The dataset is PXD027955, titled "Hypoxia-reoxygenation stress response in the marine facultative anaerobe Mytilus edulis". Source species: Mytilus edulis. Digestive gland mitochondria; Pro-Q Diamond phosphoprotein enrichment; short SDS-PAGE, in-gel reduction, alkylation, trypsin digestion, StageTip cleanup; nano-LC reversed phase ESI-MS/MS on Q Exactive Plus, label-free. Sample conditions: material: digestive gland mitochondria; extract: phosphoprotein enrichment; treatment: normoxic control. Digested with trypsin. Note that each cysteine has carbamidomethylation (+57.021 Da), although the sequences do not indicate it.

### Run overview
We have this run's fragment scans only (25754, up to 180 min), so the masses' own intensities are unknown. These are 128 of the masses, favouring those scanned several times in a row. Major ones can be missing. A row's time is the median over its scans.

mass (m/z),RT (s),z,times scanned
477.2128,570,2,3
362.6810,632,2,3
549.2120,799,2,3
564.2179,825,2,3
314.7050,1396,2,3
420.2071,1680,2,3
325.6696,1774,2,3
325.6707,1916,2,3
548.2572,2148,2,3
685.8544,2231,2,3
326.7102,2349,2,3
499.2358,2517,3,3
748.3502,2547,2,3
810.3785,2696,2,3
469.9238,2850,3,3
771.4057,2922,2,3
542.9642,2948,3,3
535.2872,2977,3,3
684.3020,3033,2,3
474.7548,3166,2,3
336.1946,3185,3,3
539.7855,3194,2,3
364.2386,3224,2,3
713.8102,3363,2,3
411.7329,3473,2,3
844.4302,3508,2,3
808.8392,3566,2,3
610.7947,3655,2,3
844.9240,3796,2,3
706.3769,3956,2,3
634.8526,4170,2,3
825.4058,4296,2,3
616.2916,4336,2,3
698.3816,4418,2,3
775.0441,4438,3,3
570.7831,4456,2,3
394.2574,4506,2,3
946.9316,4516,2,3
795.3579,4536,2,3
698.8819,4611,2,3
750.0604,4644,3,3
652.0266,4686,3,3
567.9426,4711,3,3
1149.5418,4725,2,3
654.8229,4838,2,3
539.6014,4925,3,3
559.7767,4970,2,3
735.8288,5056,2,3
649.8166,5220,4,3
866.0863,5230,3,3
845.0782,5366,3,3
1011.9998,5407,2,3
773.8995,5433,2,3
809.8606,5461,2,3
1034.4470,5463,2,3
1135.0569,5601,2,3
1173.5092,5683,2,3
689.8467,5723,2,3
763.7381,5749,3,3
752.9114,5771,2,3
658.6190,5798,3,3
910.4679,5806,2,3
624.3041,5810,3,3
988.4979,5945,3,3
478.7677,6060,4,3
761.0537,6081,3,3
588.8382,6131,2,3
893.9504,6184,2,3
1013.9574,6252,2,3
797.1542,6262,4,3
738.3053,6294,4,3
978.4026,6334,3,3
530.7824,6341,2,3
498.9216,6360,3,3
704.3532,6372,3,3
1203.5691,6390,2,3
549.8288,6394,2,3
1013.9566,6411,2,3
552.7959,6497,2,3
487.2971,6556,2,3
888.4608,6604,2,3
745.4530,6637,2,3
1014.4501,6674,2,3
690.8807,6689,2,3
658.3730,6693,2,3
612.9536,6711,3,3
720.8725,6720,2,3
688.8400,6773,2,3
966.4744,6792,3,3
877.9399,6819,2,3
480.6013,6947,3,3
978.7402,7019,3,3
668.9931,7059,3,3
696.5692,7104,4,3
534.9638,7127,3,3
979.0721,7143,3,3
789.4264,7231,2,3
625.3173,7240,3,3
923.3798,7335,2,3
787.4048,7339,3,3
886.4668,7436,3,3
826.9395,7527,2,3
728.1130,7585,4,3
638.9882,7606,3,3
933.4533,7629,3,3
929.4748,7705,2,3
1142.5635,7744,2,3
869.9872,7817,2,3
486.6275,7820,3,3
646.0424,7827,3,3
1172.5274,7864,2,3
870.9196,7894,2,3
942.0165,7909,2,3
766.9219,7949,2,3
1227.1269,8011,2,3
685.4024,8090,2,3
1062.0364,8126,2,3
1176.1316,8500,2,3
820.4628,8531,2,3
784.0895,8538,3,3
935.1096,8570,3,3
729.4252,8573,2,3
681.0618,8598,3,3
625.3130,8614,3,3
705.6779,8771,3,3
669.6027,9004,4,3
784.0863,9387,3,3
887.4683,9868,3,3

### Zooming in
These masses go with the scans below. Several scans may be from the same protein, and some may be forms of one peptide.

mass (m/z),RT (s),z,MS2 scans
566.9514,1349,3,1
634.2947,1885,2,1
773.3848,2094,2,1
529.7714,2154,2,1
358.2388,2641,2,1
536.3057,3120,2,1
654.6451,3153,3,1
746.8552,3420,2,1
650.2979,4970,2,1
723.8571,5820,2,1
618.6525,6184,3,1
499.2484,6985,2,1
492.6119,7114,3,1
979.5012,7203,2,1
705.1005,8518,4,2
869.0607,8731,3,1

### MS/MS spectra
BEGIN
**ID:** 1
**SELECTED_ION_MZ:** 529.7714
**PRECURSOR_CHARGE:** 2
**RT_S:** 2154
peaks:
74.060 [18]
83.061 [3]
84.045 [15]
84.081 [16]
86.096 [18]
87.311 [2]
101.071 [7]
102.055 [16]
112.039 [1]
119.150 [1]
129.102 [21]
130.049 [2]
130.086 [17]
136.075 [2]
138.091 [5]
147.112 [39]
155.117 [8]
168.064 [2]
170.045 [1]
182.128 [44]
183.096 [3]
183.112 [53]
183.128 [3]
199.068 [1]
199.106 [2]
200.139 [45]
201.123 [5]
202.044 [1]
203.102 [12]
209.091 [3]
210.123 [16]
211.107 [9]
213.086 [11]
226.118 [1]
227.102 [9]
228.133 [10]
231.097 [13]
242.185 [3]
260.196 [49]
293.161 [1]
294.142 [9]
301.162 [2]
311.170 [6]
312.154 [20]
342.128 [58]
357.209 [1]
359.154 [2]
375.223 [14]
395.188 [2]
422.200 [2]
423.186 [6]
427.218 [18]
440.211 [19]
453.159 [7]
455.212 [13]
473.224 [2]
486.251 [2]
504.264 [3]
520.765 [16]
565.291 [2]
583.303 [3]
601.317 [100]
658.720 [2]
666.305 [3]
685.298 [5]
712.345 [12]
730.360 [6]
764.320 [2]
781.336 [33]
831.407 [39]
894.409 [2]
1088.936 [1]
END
Leading candidate: QVTEPEDIK
Assignment confidence: almost certain, 99%
Protein: SLC39A7 (MEDL_18803, A0A8S3R576)
Annotation: 74.060 = immonium T | 84.045 = immonium E-H2O | 84.081 = immonium K-NH3 | 86.096 = immonium L/I | 101.071 = a1 | 102.055 = immonium E | 129.102 = y1-H2O | 130.086 = y1-NH3 | 147.112 = y1 | 183.112 = VT-H2O internal | 199.106 = EP-CO internal | 200.139 = a2 | 201.123 = VT internal | 203.102 = TE-CO internal | 209.091 = EP-H2O internal | 210.123 = b2-H2O | 211.107 = b2-NH3 | 213.086 = TE-H2O internal | 227.102 = EP internal | 228.133 = b2 | 231.097 = TE internal | 242.185 = y2-H2O | 260.196 = y2 | 301.162 = y5²⁺ | 311.170 = b3-H2O | 312.154 = b3-NH3 | 342.128 = PED internal | 357.209 = y3-H2O | 375.223 = y3 | 427.218 = VTEP internal | 440.211 = b4-H2O | 455.212 = PEDI internal | 486.251 = y4-H2O | 504.264 = y4 | 520.765 = precursor-H2O²⁺ | 583.303 = y5-H2O | 601.317 = y5 | 666.305 = b6-H2O | 712.345 = y6-H2O | 730.360 = y6 | 781.336 = b7-H2O | 831.407 = y7

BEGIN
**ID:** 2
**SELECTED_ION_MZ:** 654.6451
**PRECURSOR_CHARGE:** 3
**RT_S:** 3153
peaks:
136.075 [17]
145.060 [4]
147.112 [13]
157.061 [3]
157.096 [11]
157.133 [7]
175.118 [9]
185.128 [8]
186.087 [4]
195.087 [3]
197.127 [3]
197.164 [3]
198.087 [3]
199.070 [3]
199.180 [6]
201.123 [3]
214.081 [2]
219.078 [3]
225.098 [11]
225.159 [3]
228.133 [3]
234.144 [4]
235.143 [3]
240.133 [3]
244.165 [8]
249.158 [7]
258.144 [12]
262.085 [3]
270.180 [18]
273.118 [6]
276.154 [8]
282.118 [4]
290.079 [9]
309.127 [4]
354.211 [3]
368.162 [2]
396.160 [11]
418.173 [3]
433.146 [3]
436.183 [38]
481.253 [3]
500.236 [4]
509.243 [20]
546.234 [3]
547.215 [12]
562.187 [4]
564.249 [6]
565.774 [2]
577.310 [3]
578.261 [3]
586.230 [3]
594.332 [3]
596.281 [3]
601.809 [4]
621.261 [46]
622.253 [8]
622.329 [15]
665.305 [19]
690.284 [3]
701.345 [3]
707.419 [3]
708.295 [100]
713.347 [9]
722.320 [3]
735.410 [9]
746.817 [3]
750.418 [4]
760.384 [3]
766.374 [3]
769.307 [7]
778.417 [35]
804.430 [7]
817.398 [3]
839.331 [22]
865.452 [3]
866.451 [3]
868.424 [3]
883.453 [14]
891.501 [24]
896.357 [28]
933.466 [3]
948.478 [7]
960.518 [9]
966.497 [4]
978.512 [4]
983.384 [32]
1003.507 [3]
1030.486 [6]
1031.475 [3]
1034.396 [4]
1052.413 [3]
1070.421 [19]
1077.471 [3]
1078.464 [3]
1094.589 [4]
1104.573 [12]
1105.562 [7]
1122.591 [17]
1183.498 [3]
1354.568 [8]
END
Leading candidate: GVLISHGNLSSGMSGQCEK as its M+1 isotope
Assignment confidence: almost certain, 99%
Protein: long-chain-fatty-acid--CoA ligase (MEDL_7214, A0A8S3Q9C2)
Annotation: 145.060 = SG internal | 147.112 = y1 | 157.096 = b2 | 186.087 = GQ internal | 195.087 = HG internal | 201.123 = IS internal | 219.078 = MS internal | 225.098 = SH internal | 228.133 = NL internal | 258.144 = y2-H2O | 262.085 = CE-CO internal | 270.180 = b3 | 273.118 = SGQ internal | 276.154 = y2 | 282.118 = SHG internal | 290.079 = CE internal | 309.127 = HGN internal | 396.160 = SHGN internal | 418.173 = y3-H2O | 433.146 = SGQC internal | 436.183 = y3 | 481.253 = b10-NH3²⁺ | 546.234 = y4-H2O | 547.215 = y4-NH3 | 564.249 = y4 | 621.261 = y5 | 690.284 = y6-H2O | 708.295 = y6 | 750.418 = a8 | 778.417 = b8 | 839.331 = y7 | 891.501 = b9 | 896.357 = y8 | 960.518 = b10-H2O | 983.384 = y9 | 1052.413 = y10-H2O | 1070.421 = y10 | 1094.589 = a12 | 1104.573 = b12-H2O | 1105.562 = b12-NH3 | 1122.591 = b12 | 1183.498 = y11 | 1354.568 = y13

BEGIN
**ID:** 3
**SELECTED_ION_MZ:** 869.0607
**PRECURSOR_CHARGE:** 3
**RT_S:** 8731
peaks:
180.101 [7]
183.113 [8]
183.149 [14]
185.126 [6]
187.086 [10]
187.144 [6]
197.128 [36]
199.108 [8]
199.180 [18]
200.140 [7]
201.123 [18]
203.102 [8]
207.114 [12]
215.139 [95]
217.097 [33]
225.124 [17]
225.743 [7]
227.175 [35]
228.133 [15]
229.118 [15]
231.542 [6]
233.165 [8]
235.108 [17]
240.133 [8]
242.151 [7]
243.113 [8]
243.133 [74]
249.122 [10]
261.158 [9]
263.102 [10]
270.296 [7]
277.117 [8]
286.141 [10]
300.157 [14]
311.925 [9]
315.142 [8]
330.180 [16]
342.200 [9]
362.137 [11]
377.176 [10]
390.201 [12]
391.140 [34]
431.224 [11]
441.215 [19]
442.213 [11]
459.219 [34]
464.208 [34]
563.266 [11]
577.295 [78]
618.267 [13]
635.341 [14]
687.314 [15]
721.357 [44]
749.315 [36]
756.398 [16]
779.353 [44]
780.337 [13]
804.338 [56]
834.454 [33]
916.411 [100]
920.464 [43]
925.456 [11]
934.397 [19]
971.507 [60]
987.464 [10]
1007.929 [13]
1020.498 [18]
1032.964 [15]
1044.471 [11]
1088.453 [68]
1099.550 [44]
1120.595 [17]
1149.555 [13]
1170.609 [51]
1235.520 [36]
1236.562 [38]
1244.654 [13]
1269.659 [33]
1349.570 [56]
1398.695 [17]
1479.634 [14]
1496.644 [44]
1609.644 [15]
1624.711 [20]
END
Leading candidate: ELFSIM[Oxidation]GWQFNFGDHSDLSSDR as its M+1 isotope
Assignment confidence: almost certain, 98%
Protein: GPR139 (MEDL_64786, A0A8S3VDY2)
Annotation: 183.113 = SI-H2O internal | 201.123 = SI internal | 207.114 = FS-CO internal | 215.139 = a2 | 217.097 = FS-H2O internal | 225.124 = b2-H2O | 229.118 = DL internal | 233.165 = LF-CO internal | 235.108 = FS internal | 243.133 = b2 | 261.158 = LF internal | 315.142 = WQ internal | 377.176 = y3 | 390.201 = b3 | 391.140 = M[Oxidation]GW internal | 459.219 = b4-H2O | 464.208 = y4 | 577.295 = y5 | 618.267 = y11²⁺ | 779.353 = y7 | 804.338 = y14-NH3²⁺ | 916.411 = y8 | 934.397 = y16²⁺ | 1007.929 = y17²⁺ | 1088.453 = y10 | 1235.520 = y11 | 1349.570 = y12 | 1479.634 = y13-NH3 | 1496.644 = y13 | 1624.711 = y14

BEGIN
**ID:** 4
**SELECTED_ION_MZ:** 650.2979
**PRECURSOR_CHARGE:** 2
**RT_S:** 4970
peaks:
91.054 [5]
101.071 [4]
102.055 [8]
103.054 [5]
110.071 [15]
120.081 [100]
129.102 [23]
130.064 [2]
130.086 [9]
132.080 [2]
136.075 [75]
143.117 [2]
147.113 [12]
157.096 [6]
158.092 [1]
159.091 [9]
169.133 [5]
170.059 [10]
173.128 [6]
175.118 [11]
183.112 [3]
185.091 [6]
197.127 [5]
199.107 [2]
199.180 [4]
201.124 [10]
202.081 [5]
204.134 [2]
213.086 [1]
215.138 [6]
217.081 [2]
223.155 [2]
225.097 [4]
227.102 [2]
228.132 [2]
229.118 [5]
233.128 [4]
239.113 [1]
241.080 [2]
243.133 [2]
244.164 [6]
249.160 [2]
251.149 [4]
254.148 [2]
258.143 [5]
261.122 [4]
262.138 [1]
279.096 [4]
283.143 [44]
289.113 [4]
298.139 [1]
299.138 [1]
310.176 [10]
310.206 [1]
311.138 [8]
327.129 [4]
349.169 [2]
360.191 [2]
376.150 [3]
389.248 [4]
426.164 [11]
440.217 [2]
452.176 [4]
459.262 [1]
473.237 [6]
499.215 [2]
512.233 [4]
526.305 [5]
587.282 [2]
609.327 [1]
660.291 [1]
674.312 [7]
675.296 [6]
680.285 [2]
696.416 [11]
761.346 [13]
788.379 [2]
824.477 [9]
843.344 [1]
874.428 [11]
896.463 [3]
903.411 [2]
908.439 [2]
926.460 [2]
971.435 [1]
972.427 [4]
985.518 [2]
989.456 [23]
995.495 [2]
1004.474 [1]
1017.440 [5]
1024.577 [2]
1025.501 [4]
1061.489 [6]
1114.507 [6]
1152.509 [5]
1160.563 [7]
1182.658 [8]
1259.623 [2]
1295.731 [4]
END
Leading candidate: FYDLSSNYYK
Assignment confidence: almost certain, 99%
Protein: 26S proteasome non-ATPase regulatory subunit 13 (MEDL_56918, A0A8S3ULX3)
Annotation: 120.081 = immonium F | 129.102 = y1-H2O | 130.086 = y1-NH3 | 136.075 = immonium Y | 147.113 = y1 | 173.128 = LS-CO internal | 183.112 = LS-H2O internal | 201.124 = LS internal | 202.081 = SN internal | 229.118 = DL internal | 279.096 = YD internal | 283.143 = a2 | 289.113 = SSN internal | 310.176 = y2 | 311.138 = b2 | 426.164 = b3 | 452.176 = SSNY internal | 473.237 = y3 | 587.282 = y4 | 674.312 = y5 | 761.346 = y6 | 874.428 = y7 | 971.435 = y8-H2O | 989.456 = y8 | 1152.509 = y9

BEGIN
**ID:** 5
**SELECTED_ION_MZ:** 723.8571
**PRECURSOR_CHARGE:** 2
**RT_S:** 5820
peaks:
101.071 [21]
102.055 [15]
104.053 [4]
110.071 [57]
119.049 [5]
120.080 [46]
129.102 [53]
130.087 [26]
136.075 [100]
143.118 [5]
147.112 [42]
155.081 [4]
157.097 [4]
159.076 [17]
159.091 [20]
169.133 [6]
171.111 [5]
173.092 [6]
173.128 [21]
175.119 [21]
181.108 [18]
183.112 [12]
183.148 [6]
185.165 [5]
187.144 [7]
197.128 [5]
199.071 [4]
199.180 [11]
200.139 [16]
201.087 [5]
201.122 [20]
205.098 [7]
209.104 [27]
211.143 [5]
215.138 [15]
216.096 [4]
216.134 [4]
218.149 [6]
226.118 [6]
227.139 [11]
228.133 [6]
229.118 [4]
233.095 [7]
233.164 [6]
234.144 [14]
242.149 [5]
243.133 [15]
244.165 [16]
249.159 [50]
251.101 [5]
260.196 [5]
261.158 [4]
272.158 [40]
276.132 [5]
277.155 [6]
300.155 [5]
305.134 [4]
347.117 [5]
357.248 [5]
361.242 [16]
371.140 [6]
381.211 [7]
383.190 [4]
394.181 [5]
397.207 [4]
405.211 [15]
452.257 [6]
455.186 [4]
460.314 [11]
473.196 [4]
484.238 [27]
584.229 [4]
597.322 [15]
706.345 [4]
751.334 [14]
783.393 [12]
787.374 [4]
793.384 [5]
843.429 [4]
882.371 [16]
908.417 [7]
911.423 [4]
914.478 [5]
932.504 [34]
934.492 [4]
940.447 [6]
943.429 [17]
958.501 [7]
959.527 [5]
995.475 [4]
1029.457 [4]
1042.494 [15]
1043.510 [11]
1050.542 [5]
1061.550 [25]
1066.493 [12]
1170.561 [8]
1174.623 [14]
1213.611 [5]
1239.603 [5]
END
Leading candidate: YIQVCWISYSK
Assignment confidence: almost certain, 99%
Protein: GPR139 (MEDL_64786, A0A8S3VDY2)
Annotation: 101.071 = immonium Q | 129.102 = y1-H2O | 130.087 = y1-NH3 | 136.075 = immonium Y | 147.112 = y1 | 159.091 = immonium W | 216.134 = y2-H2O | 234.144 = y2 | 249.159 = a2 | 277.155 = b2 | 397.207 = y3 | 405.211 = b3 | 484.238 = y4 | 597.322 = y5 | 783.393 = y6 | 943.429 = y7 | 1042.494 = y8 | 1170.561 = y9

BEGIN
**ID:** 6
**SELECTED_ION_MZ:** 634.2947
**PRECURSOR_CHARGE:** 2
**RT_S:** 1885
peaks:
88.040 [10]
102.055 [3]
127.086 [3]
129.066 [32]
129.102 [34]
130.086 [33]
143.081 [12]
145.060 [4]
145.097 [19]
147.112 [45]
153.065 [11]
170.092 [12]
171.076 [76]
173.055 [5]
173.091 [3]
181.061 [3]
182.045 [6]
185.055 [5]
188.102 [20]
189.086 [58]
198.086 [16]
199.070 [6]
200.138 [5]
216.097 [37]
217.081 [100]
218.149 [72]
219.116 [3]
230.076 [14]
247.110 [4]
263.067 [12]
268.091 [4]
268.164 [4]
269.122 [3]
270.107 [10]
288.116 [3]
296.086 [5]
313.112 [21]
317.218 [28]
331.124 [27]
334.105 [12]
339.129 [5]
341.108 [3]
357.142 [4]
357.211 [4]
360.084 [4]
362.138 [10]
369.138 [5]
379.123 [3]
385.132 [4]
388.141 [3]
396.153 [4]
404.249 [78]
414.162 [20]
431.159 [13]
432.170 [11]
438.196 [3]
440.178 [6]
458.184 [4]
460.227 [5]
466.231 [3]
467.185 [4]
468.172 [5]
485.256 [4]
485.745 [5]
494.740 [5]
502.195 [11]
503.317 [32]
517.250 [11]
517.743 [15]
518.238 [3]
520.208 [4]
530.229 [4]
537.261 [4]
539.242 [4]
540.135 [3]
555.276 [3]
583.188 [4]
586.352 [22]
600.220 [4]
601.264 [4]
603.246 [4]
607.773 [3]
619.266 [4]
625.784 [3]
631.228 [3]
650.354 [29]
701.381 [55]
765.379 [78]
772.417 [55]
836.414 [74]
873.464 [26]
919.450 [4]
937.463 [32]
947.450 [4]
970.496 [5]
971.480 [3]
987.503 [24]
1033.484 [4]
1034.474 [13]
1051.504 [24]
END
Leading candidate: TDNTADM[Oxidation]VSVAK
Assignment confidence: almost certain, 99%
Protein: GPR139 (MEDL_64786, A0A8S3VDY2)
Annotation: 88.040 = immonium D | 129.102 = y1-H2O | 130.086 = y1-NH3 | 145.097 = TA-CO internal | 147.112 = y1 | 173.091 = TA internal | 188.102 = NT-CO internal | 189.086 = a2 | 198.086 = NT-H2O internal | 199.070 = b2-H2O | 200.138 = y2-H2O | 216.097 = NT internal | 217.081 = b2 | 218.149 = y2 | 219.116 = M[Oxidation]V-CO internal | 230.076 = DN internal | 247.110 = M[Oxidation]V internal | 263.067 = DM[Oxidation] internal | 270.107 = TAD-H2O internal | 288.116 = TAD internal | 313.112 = b3-H2O | 317.218 = y3 | 331.124 = b3 | 334.105 = ADM[Oxidation] internal | 357.211 = VSVA internal | 362.138 = DM[Oxidation]V internal | 404.249 = y4 | 414.162 = b4-H2O | 432.170 = b4 | 460.227 = y9-H2O²⁺ | 503.317 = y5 | 517.250 = y10-H2O²⁺ | 517.743 = y10-NH3²⁺ | 586.352 = y6-CH4SO | 600.220 = b6-H2O | 625.784 = precursor-NH3²⁺ | 650.354 = y6 | 701.381 = y7-CH4SO | 765.379 = y7 | 772.417 = y8-CH4SO | 836.414 = y8 | 873.464 = y9-CH4SO | 919.450 = y9-H2O | 937.463 = y9 | 987.503 = y10-CH4SO | 1034.474 = y10-NH3 | 1051.504 = y10

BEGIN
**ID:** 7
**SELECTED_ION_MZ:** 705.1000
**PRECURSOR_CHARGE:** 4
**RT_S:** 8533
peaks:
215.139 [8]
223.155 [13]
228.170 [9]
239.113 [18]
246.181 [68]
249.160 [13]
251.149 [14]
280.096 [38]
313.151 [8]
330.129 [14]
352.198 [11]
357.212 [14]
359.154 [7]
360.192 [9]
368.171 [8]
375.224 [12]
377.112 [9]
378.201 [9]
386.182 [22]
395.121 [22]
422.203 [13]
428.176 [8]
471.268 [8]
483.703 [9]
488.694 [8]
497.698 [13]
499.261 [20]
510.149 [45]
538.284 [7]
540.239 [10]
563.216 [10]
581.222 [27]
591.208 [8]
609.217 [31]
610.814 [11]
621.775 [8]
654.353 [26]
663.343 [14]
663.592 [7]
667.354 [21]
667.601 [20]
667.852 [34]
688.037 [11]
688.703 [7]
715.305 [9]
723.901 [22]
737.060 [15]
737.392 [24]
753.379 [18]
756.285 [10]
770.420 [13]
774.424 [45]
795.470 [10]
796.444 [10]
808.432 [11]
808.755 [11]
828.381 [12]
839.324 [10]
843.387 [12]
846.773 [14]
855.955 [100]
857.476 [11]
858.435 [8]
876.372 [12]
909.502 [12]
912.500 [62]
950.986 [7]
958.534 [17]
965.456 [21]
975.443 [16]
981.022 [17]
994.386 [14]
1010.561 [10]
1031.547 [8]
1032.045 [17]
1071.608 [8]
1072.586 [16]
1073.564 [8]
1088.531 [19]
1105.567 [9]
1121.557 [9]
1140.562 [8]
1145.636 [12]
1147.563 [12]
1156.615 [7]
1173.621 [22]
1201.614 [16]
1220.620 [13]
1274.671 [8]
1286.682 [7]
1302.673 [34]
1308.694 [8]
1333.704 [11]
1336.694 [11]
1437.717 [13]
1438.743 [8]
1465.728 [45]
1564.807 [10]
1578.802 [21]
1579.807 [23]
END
Leading candidate: no reliable match

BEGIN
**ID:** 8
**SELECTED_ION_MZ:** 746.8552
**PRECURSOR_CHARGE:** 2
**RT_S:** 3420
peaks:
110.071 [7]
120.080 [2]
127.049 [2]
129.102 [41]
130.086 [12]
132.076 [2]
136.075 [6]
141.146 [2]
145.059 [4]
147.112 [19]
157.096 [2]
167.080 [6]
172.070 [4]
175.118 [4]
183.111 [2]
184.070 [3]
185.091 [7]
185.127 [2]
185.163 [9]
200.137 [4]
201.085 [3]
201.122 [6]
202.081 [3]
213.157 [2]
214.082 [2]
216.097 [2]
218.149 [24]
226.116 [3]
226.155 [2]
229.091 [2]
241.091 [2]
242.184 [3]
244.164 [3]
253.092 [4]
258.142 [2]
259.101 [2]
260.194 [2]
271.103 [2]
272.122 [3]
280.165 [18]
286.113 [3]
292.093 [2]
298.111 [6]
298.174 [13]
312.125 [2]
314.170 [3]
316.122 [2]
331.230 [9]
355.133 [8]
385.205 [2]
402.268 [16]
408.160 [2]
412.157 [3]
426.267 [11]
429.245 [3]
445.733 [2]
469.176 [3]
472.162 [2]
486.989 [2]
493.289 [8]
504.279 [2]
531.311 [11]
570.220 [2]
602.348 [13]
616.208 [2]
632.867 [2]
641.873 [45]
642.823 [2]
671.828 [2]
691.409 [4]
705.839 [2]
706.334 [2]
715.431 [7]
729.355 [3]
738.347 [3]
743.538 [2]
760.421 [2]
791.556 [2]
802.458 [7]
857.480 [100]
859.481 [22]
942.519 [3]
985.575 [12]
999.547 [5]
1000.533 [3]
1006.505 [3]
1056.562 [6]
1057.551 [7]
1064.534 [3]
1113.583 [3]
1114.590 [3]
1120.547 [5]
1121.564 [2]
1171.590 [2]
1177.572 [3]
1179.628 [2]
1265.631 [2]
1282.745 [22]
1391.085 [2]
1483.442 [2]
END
Leading candidate: SGGGGGGGM[Oxidation]GSLAEALAK
Assignment confidence: almost certain, 99%
Protein: ENAH (MEDL_17985, A0A8S3R2S3)
Annotation: 127.049 = b2-H2O | 129.102 = y1-H2O | 130.086 = y1-NH3 | 145.059 = b2 | 147.112 = y1 | 172.070 = GGG internal | 184.070 = b3-H2O | 200.137 = y2-H2O | 201.122 = y2-NH3 | 202.081 = b3 | 218.149 = y2 | 229.091 = GGGG internal | 241.091 = b4-H2O | 258.142 = GSL internal | 259.101 = b4 | 272.122 = AEA internal | 292.093 = M[Oxidation]GS internal | 298.111 = b5-H2O | 314.170 = LAE internal | 316.122 = b5 | 331.230 = y3 | 355.133 = b6-H2O | 385.205 = LAEA internal | 402.268 = y4 | 412.157 = b7-H2O | 469.176 = b8-H2O | 531.311 = y5 | 570.220 = b9-CH4SO | 602.348 = y6 | 616.208 = b9-H2O | 715.431 = y7 | 738.347 = precursor-NH3²⁺ | 802.458 = y8 | 859.481 = y9 | 942.519 = y10-CH4SO | 1006.505 = y10 | 1056.562 = y12-CH4SO | 1113.583 = y13-CH4SO | 1114.590 = y13-CH4SO M+1 | 1120.547 = y12 | 1177.572 = y13

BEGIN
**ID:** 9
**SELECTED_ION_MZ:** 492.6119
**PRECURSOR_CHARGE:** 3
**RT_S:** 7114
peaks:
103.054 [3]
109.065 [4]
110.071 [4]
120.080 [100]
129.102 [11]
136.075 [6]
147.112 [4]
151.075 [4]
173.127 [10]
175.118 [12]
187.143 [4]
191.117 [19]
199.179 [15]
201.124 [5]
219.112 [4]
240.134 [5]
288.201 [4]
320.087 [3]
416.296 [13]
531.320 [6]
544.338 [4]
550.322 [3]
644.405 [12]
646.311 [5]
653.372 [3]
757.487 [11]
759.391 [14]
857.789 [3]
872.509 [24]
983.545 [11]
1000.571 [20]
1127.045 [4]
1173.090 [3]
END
Leading candidate: FAGTVQDLLDKLR
Assignment confidence: almost certain, 99%
Protein: Beta-galactosidase (MEDL_59306, A0A8S3UM38)
Annotation: 120.080 = immonium F | 173.127 = TV-CO internal | 175.118 = y1 | 191.117 = a2 | 201.124 = TV internal | 219.112 = b2 | 288.201 = y2 | 416.296 = y3 | 531.320 = y4 | 550.322 = y9²⁺ | 644.405 = y5 | 757.487 = y6 | 872.509 = y7 | 983.545 = y8-NH3 | 1000.571 = y8

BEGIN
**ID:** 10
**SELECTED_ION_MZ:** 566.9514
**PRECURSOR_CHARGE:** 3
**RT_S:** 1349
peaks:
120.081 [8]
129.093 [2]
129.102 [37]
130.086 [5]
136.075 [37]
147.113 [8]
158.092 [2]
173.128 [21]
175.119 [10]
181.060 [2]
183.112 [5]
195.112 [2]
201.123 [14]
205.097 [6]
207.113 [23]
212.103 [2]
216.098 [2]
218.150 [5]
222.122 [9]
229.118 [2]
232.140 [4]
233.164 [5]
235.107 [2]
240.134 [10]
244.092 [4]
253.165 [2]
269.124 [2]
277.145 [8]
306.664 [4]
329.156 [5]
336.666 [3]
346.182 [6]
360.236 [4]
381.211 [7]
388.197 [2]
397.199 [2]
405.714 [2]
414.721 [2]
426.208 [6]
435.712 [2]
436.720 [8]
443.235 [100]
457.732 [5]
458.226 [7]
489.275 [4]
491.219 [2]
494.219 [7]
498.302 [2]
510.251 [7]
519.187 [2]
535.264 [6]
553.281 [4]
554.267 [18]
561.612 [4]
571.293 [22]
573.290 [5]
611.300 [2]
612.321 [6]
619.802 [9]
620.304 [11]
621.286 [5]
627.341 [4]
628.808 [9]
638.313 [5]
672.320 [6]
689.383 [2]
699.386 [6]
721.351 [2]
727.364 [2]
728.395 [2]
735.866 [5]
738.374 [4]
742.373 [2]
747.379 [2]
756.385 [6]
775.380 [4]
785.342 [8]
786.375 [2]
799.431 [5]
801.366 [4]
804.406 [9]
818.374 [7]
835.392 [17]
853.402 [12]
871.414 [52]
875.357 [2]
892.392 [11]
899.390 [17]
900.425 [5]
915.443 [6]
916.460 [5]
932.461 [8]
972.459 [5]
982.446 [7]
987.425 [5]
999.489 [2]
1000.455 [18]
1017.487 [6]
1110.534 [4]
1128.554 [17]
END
Leading candidate: EVLREEDEKQPNGR
Assignment confidence: almost certain, 99%
Protein: long-chain-fatty-acid--CoA ligase (MEDL_7214, A0A8S3Q9C2)
Annotation: 158.092 = y1-NH3 | 175.119 = y1 | 201.123 = a2 | 212.103 = PN internal | 222.122 = y4²⁺ | 229.118 = b2 | 232.140 = y2 | 269.124 = PNG internal | 329.156 = y3-NH3 | 346.182 = y3 | 405.714 = y7-H2O²⁺ | 414.721 = y7²⁺ | 426.208 = y4-NH3 | 443.235 = y4 | 498.302 = b4 | 554.267 = y5-NH3 | 571.293 = y5 | 619.802 = b10-H2O²⁺ | 620.304 = b10-H2O²⁺ M+1 | 627.341 = b5 | 628.808 = b10²⁺ | 699.386 = y6 | 728.395 = a6 | 735.866 = y12²⁺ | 738.374 = b6-H2O | 756.385 = b6 | 853.402 = b7-H2O | 871.414 = b7 | 972.459 = a8 | 982.446 = b8-H2O | 1000.455 = b8 | 1110.534 = b9-H2O | 1128.554 = b9
Probably mixed in: AYNM[Oxidation]QEYAK/2 at m/z 567.25, with 147.113 = y1 | 218.150 = y2 | 235.107 = b2 | 381.211 = y3 | 510.251 = y4 | 638.313 = y5 | 899.390 = y7

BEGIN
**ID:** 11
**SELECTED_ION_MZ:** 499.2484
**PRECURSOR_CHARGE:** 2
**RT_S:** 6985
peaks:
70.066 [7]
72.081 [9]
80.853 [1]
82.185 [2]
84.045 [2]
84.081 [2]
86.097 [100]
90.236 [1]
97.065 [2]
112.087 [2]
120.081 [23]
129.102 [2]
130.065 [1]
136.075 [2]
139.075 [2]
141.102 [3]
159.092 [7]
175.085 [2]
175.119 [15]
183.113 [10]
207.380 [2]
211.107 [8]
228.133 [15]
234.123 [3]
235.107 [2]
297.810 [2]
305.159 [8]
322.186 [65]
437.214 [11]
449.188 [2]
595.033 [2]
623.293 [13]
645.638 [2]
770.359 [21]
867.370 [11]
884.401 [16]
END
Leading candidate: INFWDFR
Assignment confidence: almost certain, 99%
Protein: THOP1 (MEDL_68203, A0A8S3VGP3)
Annotation: 86.097 = immonium L/I | 112.087 = immonium R-NH3 | 120.081 = immonium F | 159.092 = immonium W | 175.119 = y1 | 211.107 = b2-NH3 | 228.133 = b2 | 305.159 = y2-NH3 | 322.186 = y2 | 437.214 = y3 | 623.293 = y4 | 770.359 = y5 | 867.370 = y6-NH3 | 884.401 = y6

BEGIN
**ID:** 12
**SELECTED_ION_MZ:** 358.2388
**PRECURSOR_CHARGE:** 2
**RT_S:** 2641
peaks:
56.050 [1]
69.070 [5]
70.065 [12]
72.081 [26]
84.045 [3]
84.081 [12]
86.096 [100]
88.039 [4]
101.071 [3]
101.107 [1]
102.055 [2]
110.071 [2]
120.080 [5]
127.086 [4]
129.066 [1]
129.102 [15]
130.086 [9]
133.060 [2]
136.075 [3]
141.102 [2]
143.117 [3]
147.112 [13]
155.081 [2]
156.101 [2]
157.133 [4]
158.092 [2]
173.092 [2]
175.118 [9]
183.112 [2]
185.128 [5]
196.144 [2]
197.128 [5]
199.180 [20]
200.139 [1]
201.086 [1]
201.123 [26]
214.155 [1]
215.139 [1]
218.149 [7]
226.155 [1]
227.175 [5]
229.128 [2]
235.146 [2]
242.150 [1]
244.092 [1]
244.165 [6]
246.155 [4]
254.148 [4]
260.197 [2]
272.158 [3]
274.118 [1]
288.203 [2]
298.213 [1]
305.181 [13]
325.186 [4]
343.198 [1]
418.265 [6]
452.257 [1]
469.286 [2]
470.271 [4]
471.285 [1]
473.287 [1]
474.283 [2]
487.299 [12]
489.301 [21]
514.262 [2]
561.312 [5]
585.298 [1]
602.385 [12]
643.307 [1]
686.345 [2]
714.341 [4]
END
Leading candidate: ILALSAK
Assignment confidence: almost certain, 98%
Protein: Protein kinase C (MEDL_35234, A0A8S3SYU1)
Annotation: 84.081 = immonium K-NH3 | 86.096 = immonium L/I | 101.107 = immonium K | 129.102 = y1-H2O | 130.086 = y1-NH3 | 147.112 = y1 | 157.133 = LA-CO internal | 185.128 = LA internal | 199.180 = a2 | 200.139 = y2-H2O | 201.123 = y2-NH3 | 218.149 = y2 | 227.175 = b2 | 254.148 = ALS-H2O internal | 272.158 = ALS internal | 298.213 = b3 | 305.181 = y3 | 343.198 = ALSA internal | 418.265 = y4 | 489.301 = y5 | 602.385 = y6

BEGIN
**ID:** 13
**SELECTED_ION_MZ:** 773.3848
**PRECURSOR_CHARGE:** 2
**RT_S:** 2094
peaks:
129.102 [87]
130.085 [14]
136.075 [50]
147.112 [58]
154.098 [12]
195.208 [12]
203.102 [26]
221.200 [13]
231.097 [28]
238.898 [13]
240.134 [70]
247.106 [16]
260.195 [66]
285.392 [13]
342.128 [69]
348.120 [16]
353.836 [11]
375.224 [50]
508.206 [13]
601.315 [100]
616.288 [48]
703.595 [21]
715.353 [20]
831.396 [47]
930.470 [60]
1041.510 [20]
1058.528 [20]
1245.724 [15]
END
Compared with scan 1, this peptide measures about 487.23 Da heavier. Recurring here: that scan's y1, y2, y3, y5 and y7. Moved by the same mass: that scan's b2 to 715.353 (b6 here).
Leading candidate: TEEKQVTEPEDIK
Assignment confidence: almost certain, 99%
Protein: SLC39A7 (MEDL_18803, A0A8S3R576)
Annotation: 129.102 = y1-H2O | 130.085 = y1-NH3 | 147.112 = y1 | 203.102 = a2 | 231.097 = b2 | 260.195 = y2 | 342.128 = b3-H2O | 375.224 = y3 | 601.315 = y5 | 616.288 = b5 | 715.353 = b6 | 831.396 = y7 | 930.470 = y8 | 1041.510 = y9-NH3 | 1058.528 = y9

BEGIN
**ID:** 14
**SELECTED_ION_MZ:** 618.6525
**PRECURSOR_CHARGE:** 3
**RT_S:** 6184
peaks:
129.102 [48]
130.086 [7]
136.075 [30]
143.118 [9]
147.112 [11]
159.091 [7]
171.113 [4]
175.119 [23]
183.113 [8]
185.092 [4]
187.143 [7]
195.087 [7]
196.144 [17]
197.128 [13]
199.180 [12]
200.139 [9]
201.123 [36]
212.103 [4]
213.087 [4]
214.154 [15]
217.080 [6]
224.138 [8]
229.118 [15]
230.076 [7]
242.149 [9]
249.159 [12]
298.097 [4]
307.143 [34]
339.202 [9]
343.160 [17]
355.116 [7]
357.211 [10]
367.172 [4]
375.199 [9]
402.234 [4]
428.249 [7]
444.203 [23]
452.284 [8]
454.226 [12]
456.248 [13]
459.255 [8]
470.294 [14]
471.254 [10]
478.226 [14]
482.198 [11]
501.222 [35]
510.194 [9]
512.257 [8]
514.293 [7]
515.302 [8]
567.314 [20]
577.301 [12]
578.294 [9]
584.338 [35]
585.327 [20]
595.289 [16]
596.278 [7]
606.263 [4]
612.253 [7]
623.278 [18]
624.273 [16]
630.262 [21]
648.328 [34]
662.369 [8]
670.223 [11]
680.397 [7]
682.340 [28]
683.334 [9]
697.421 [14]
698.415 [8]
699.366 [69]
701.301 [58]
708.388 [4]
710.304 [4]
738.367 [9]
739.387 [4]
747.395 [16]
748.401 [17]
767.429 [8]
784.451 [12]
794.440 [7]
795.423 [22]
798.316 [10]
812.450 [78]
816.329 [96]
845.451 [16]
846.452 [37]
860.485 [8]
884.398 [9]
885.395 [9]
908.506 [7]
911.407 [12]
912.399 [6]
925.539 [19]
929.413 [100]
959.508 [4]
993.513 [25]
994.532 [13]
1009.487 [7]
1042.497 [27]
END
Leading candidate: DLKLDNILLDAEGHCK
Assignment confidence: almost certain, 99%
Protein: Protein kinase C (MEDL_35234, A0A8S3SYU1)
Annotation: 129.102 = y1-H2O | 130.086 = y1-NH3 | 147.112 = y1 | 195.087 = GH internal | 201.123 = a2 | 229.118 = b2 | 230.076 = DN internal | 298.097 = HC internal | 307.143 = y2 | 339.202 = b3-H2O | 343.160 = LDN internal | 355.116 = GHC internal | 357.211 = b3 | 444.203 = y3 | 452.284 = b4-H2O | 456.248 = LDNI internal | 470.294 = b4 | 471.254 = KLDN internal | 501.222 = y4 | 567.314 = b5-H2O | 578.294 = y10²⁺ | 585.327 = b5 | 612.253 = y5-H2O | 630.262 = y5 | 682.340 = b6-NH3 | 699.366 = b6 | 701.301 = y6 | 784.451 = a7 | 794.440 = b7-H2O | 795.423 = b7-NH3 | 798.316 = y7-H2O | 812.450 = b7 | 816.329 = y7 | 908.506 = b8-NH3 | 911.407 = y8-H2O | 925.539 = b8 | 929.413 = y8 | 1042.497 = y9

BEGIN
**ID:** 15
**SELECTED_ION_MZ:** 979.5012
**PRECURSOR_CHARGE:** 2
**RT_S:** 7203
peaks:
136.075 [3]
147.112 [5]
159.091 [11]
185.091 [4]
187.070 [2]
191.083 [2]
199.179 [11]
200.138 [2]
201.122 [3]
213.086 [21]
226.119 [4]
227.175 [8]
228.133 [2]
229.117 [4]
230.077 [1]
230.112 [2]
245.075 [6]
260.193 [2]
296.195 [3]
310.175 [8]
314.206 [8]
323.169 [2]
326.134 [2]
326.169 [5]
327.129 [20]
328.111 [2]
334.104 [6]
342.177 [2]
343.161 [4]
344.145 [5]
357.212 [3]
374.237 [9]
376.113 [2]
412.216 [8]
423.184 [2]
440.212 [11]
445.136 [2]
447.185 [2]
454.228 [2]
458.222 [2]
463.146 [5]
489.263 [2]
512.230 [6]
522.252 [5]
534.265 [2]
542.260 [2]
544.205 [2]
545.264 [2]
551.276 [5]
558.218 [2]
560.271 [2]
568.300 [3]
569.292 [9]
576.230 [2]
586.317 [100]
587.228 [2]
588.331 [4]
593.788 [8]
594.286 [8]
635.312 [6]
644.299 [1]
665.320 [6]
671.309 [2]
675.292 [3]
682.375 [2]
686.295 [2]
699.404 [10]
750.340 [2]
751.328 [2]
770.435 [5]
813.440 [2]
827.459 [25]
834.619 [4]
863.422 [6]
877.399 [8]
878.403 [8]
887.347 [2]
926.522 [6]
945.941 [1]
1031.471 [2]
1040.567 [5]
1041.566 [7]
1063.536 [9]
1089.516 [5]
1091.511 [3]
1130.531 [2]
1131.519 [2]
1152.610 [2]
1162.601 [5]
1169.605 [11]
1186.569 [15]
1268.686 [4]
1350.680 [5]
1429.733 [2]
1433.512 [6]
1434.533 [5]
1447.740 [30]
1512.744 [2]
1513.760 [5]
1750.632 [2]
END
Leading candidate: LLSMDEVENVGAIPDNLK as its M+1 isotope
Assignment confidence: almost certain, 99%
Protein: long-chain-fatty-acid--CoA ligase (MEDL_7214, A0A8S3Q9C2)
Annotation: 147.112 = y1 | 185.091 = PD-CO internal | 199.179 = a2 | 200.138 = NL-CO internal | 201.122 = LS internal | 213.086 = PD internal | 227.175 = b2 | 228.133 = NL internal | 229.117 = EV internal | 230.077 = DN internal | 245.075 = DE internal | 260.193 = y2 | 296.195 = b3-H2O | 314.206 = b3 | 326.134 = DEV-H2O internal | 326.169 = IPD internal | 327.129 = PDN internal | 334.104 = SMD internal | 342.177 = NVGA internal | 343.161 = VEN internal | 344.145 = DEV internal | 357.212 = y3-NH3 | 374.237 = y3 | 376.113 = MDE internal | 440.212 = IPDN internal | 447.185 = LSMD internal | 463.146 = SMDE internal | 489.263 = y4 | 542.260 = b5-H2O | 560.271 = b5 | 568.300 = y5-H2O | 569.292 = y5-NH3 | 586.317 = y5 | 671.309 = b6-H2O | 682.375 = y6-NH3 | 699.404 = y6 | 770.435 = y7 | 827.459 = y8 | 926.522 = y9 | 1031.471 = b9 | 1040.567 = y10 | 1041.566 = y10 M+1 | 1130.531 = b10 | 1169.605 = y11 | 1268.686 = y12 | 1512.744 = y14 | 1513.760 = y14 M+1

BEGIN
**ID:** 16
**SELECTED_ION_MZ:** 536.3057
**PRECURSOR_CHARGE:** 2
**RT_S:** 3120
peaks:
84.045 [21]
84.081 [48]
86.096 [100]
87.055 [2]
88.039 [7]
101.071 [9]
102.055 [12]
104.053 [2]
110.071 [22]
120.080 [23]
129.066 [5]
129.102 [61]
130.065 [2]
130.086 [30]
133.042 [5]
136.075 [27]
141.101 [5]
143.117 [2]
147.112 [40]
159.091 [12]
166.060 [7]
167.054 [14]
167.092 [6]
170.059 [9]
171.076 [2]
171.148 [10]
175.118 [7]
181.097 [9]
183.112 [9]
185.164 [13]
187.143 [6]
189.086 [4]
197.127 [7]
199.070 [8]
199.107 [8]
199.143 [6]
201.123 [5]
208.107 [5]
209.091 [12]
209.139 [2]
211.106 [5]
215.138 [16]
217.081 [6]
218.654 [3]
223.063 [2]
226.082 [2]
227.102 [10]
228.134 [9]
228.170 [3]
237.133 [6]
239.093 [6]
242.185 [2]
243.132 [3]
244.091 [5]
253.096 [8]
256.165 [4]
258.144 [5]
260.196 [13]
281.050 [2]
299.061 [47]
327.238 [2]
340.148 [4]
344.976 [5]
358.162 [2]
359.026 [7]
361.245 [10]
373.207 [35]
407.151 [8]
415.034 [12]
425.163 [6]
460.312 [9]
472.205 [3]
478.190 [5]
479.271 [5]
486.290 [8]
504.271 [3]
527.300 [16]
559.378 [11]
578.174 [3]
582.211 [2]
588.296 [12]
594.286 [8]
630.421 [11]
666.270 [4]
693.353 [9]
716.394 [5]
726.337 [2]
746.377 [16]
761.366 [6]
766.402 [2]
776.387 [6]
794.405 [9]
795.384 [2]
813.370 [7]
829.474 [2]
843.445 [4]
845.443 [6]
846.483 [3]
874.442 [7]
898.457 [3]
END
Leading candidate: QPDTAVVTLK
Assignment confidence: almost certain, 99%
Protein: IolG (MEDL_37342, A0A8S3SU72)
Annotation: 84.045 = immonium Q-NH3 | 84.081 = immonium K-NH3 | 86.096 = immonium L/I | 88.039 = immonium D | 101.071 = a1 | 129.102 = y1-H2O | 130.086 = y1-NH3 | 147.112 = y1 | 208.107 = b2-H2O | 209.091 = b2-NH3 | 242.185 = y2-H2O | 260.196 = y2 | 361.245 = y3 | 425.163 = b4-NH3 | 460.312 = y4 | 527.300 = precursor-H2O²⁺ | 559.378 = y5 | 594.286 = b6-H2O | 630.421 = y6 | 693.353 = b7-H2O | 794.405 = b8-H2O | 795.384 = b8-NH3 | 829.474 = y8-NH3 | 846.483 = y8

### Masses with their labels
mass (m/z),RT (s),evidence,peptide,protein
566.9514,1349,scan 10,EVLREEDEKQPNGR,long-chain-fatty-acid--CoA ligase (A0A8S3Q9C2)
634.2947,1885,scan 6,TDNTADM[Oxidation]VSVAK,GPR139 (A0A8S3VDY2)
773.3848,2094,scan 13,TEEKQVTEPEDIK,SLC39A7 (A0A8S3R576)
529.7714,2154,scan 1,QVTEPEDIK,SLC39A7 (A0A8S3R576)
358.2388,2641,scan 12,ILALSAK,Protein kinase C (A0A8S3SYU1)
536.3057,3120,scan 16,QPDTAVVTLK,IolG (A0A8S3SU72)
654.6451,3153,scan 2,GVLISHGNLSSGMSGQCEK as its M+1 isotope,long-chain-fatty-acid--CoA ligase (A0A8S3Q9C2)
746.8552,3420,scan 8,SGGGGGGGM[Oxidation]GSLAEALAK,ENAH (A0A8S3R2S3)
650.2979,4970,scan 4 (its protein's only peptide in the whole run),FYDLSSNYYK,26S proteasome non-ATPase regulatory subunit 13 (A0A8S3ULX3) (rests on one peptide)
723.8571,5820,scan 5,YIQVCWISYSK,GPR139 (A0A8S3VDY2)
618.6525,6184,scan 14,DLKLDNILLDAEGHCK,Protein kinase C (A0A8S3SYU1)
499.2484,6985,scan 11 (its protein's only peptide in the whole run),INFWDFR,THOP1 (A0A8S3VGP3) (rests on one peptide)
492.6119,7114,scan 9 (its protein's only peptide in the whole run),FAGTVQDLLDKLR,Beta-galactosidase (A0A8S3UM38) (rests on one peptide)
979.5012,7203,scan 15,LLSMDEVENVGAIPDNLK as its M+1 isotope,long-chain-fatty-acid--CoA ligase (A0A8S3Q9C2)
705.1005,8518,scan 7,no label,-
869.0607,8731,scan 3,ELFSIM[Oxidation]GWQFNFGDHSDLSSDR as its M+1 isotope,GPR139 (A0A8S3VDY2)

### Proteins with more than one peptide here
- Scans 1 and 13: 2 peptides of SLC39A7 (MEDL_18803, A0A8S3R576). These scans cover residues 270-282 of its 428 residues.
- Scans 2, 10 and 15: 3 peptides of long-chain-fatty-acid--CoA ligase (MEDL_7214, A0A8S3Q9C2). These scans cover residues 96-109, 241-258 and 284-302 of its 706 residues.
- Scans 3, 5 and 6: 3 peptides of GPR139 (MEDL_64786, A0A8S3VDY2). These scans cover residues 21-32, 138-148 and 328-349 of its 361 residues.
- Scans 12 and 14: 2 peptides of Protein kinase C (MEDL_35234, A0A8S3SYU1). These scans cover residues 425-431 and 498-513 of its 712 residues.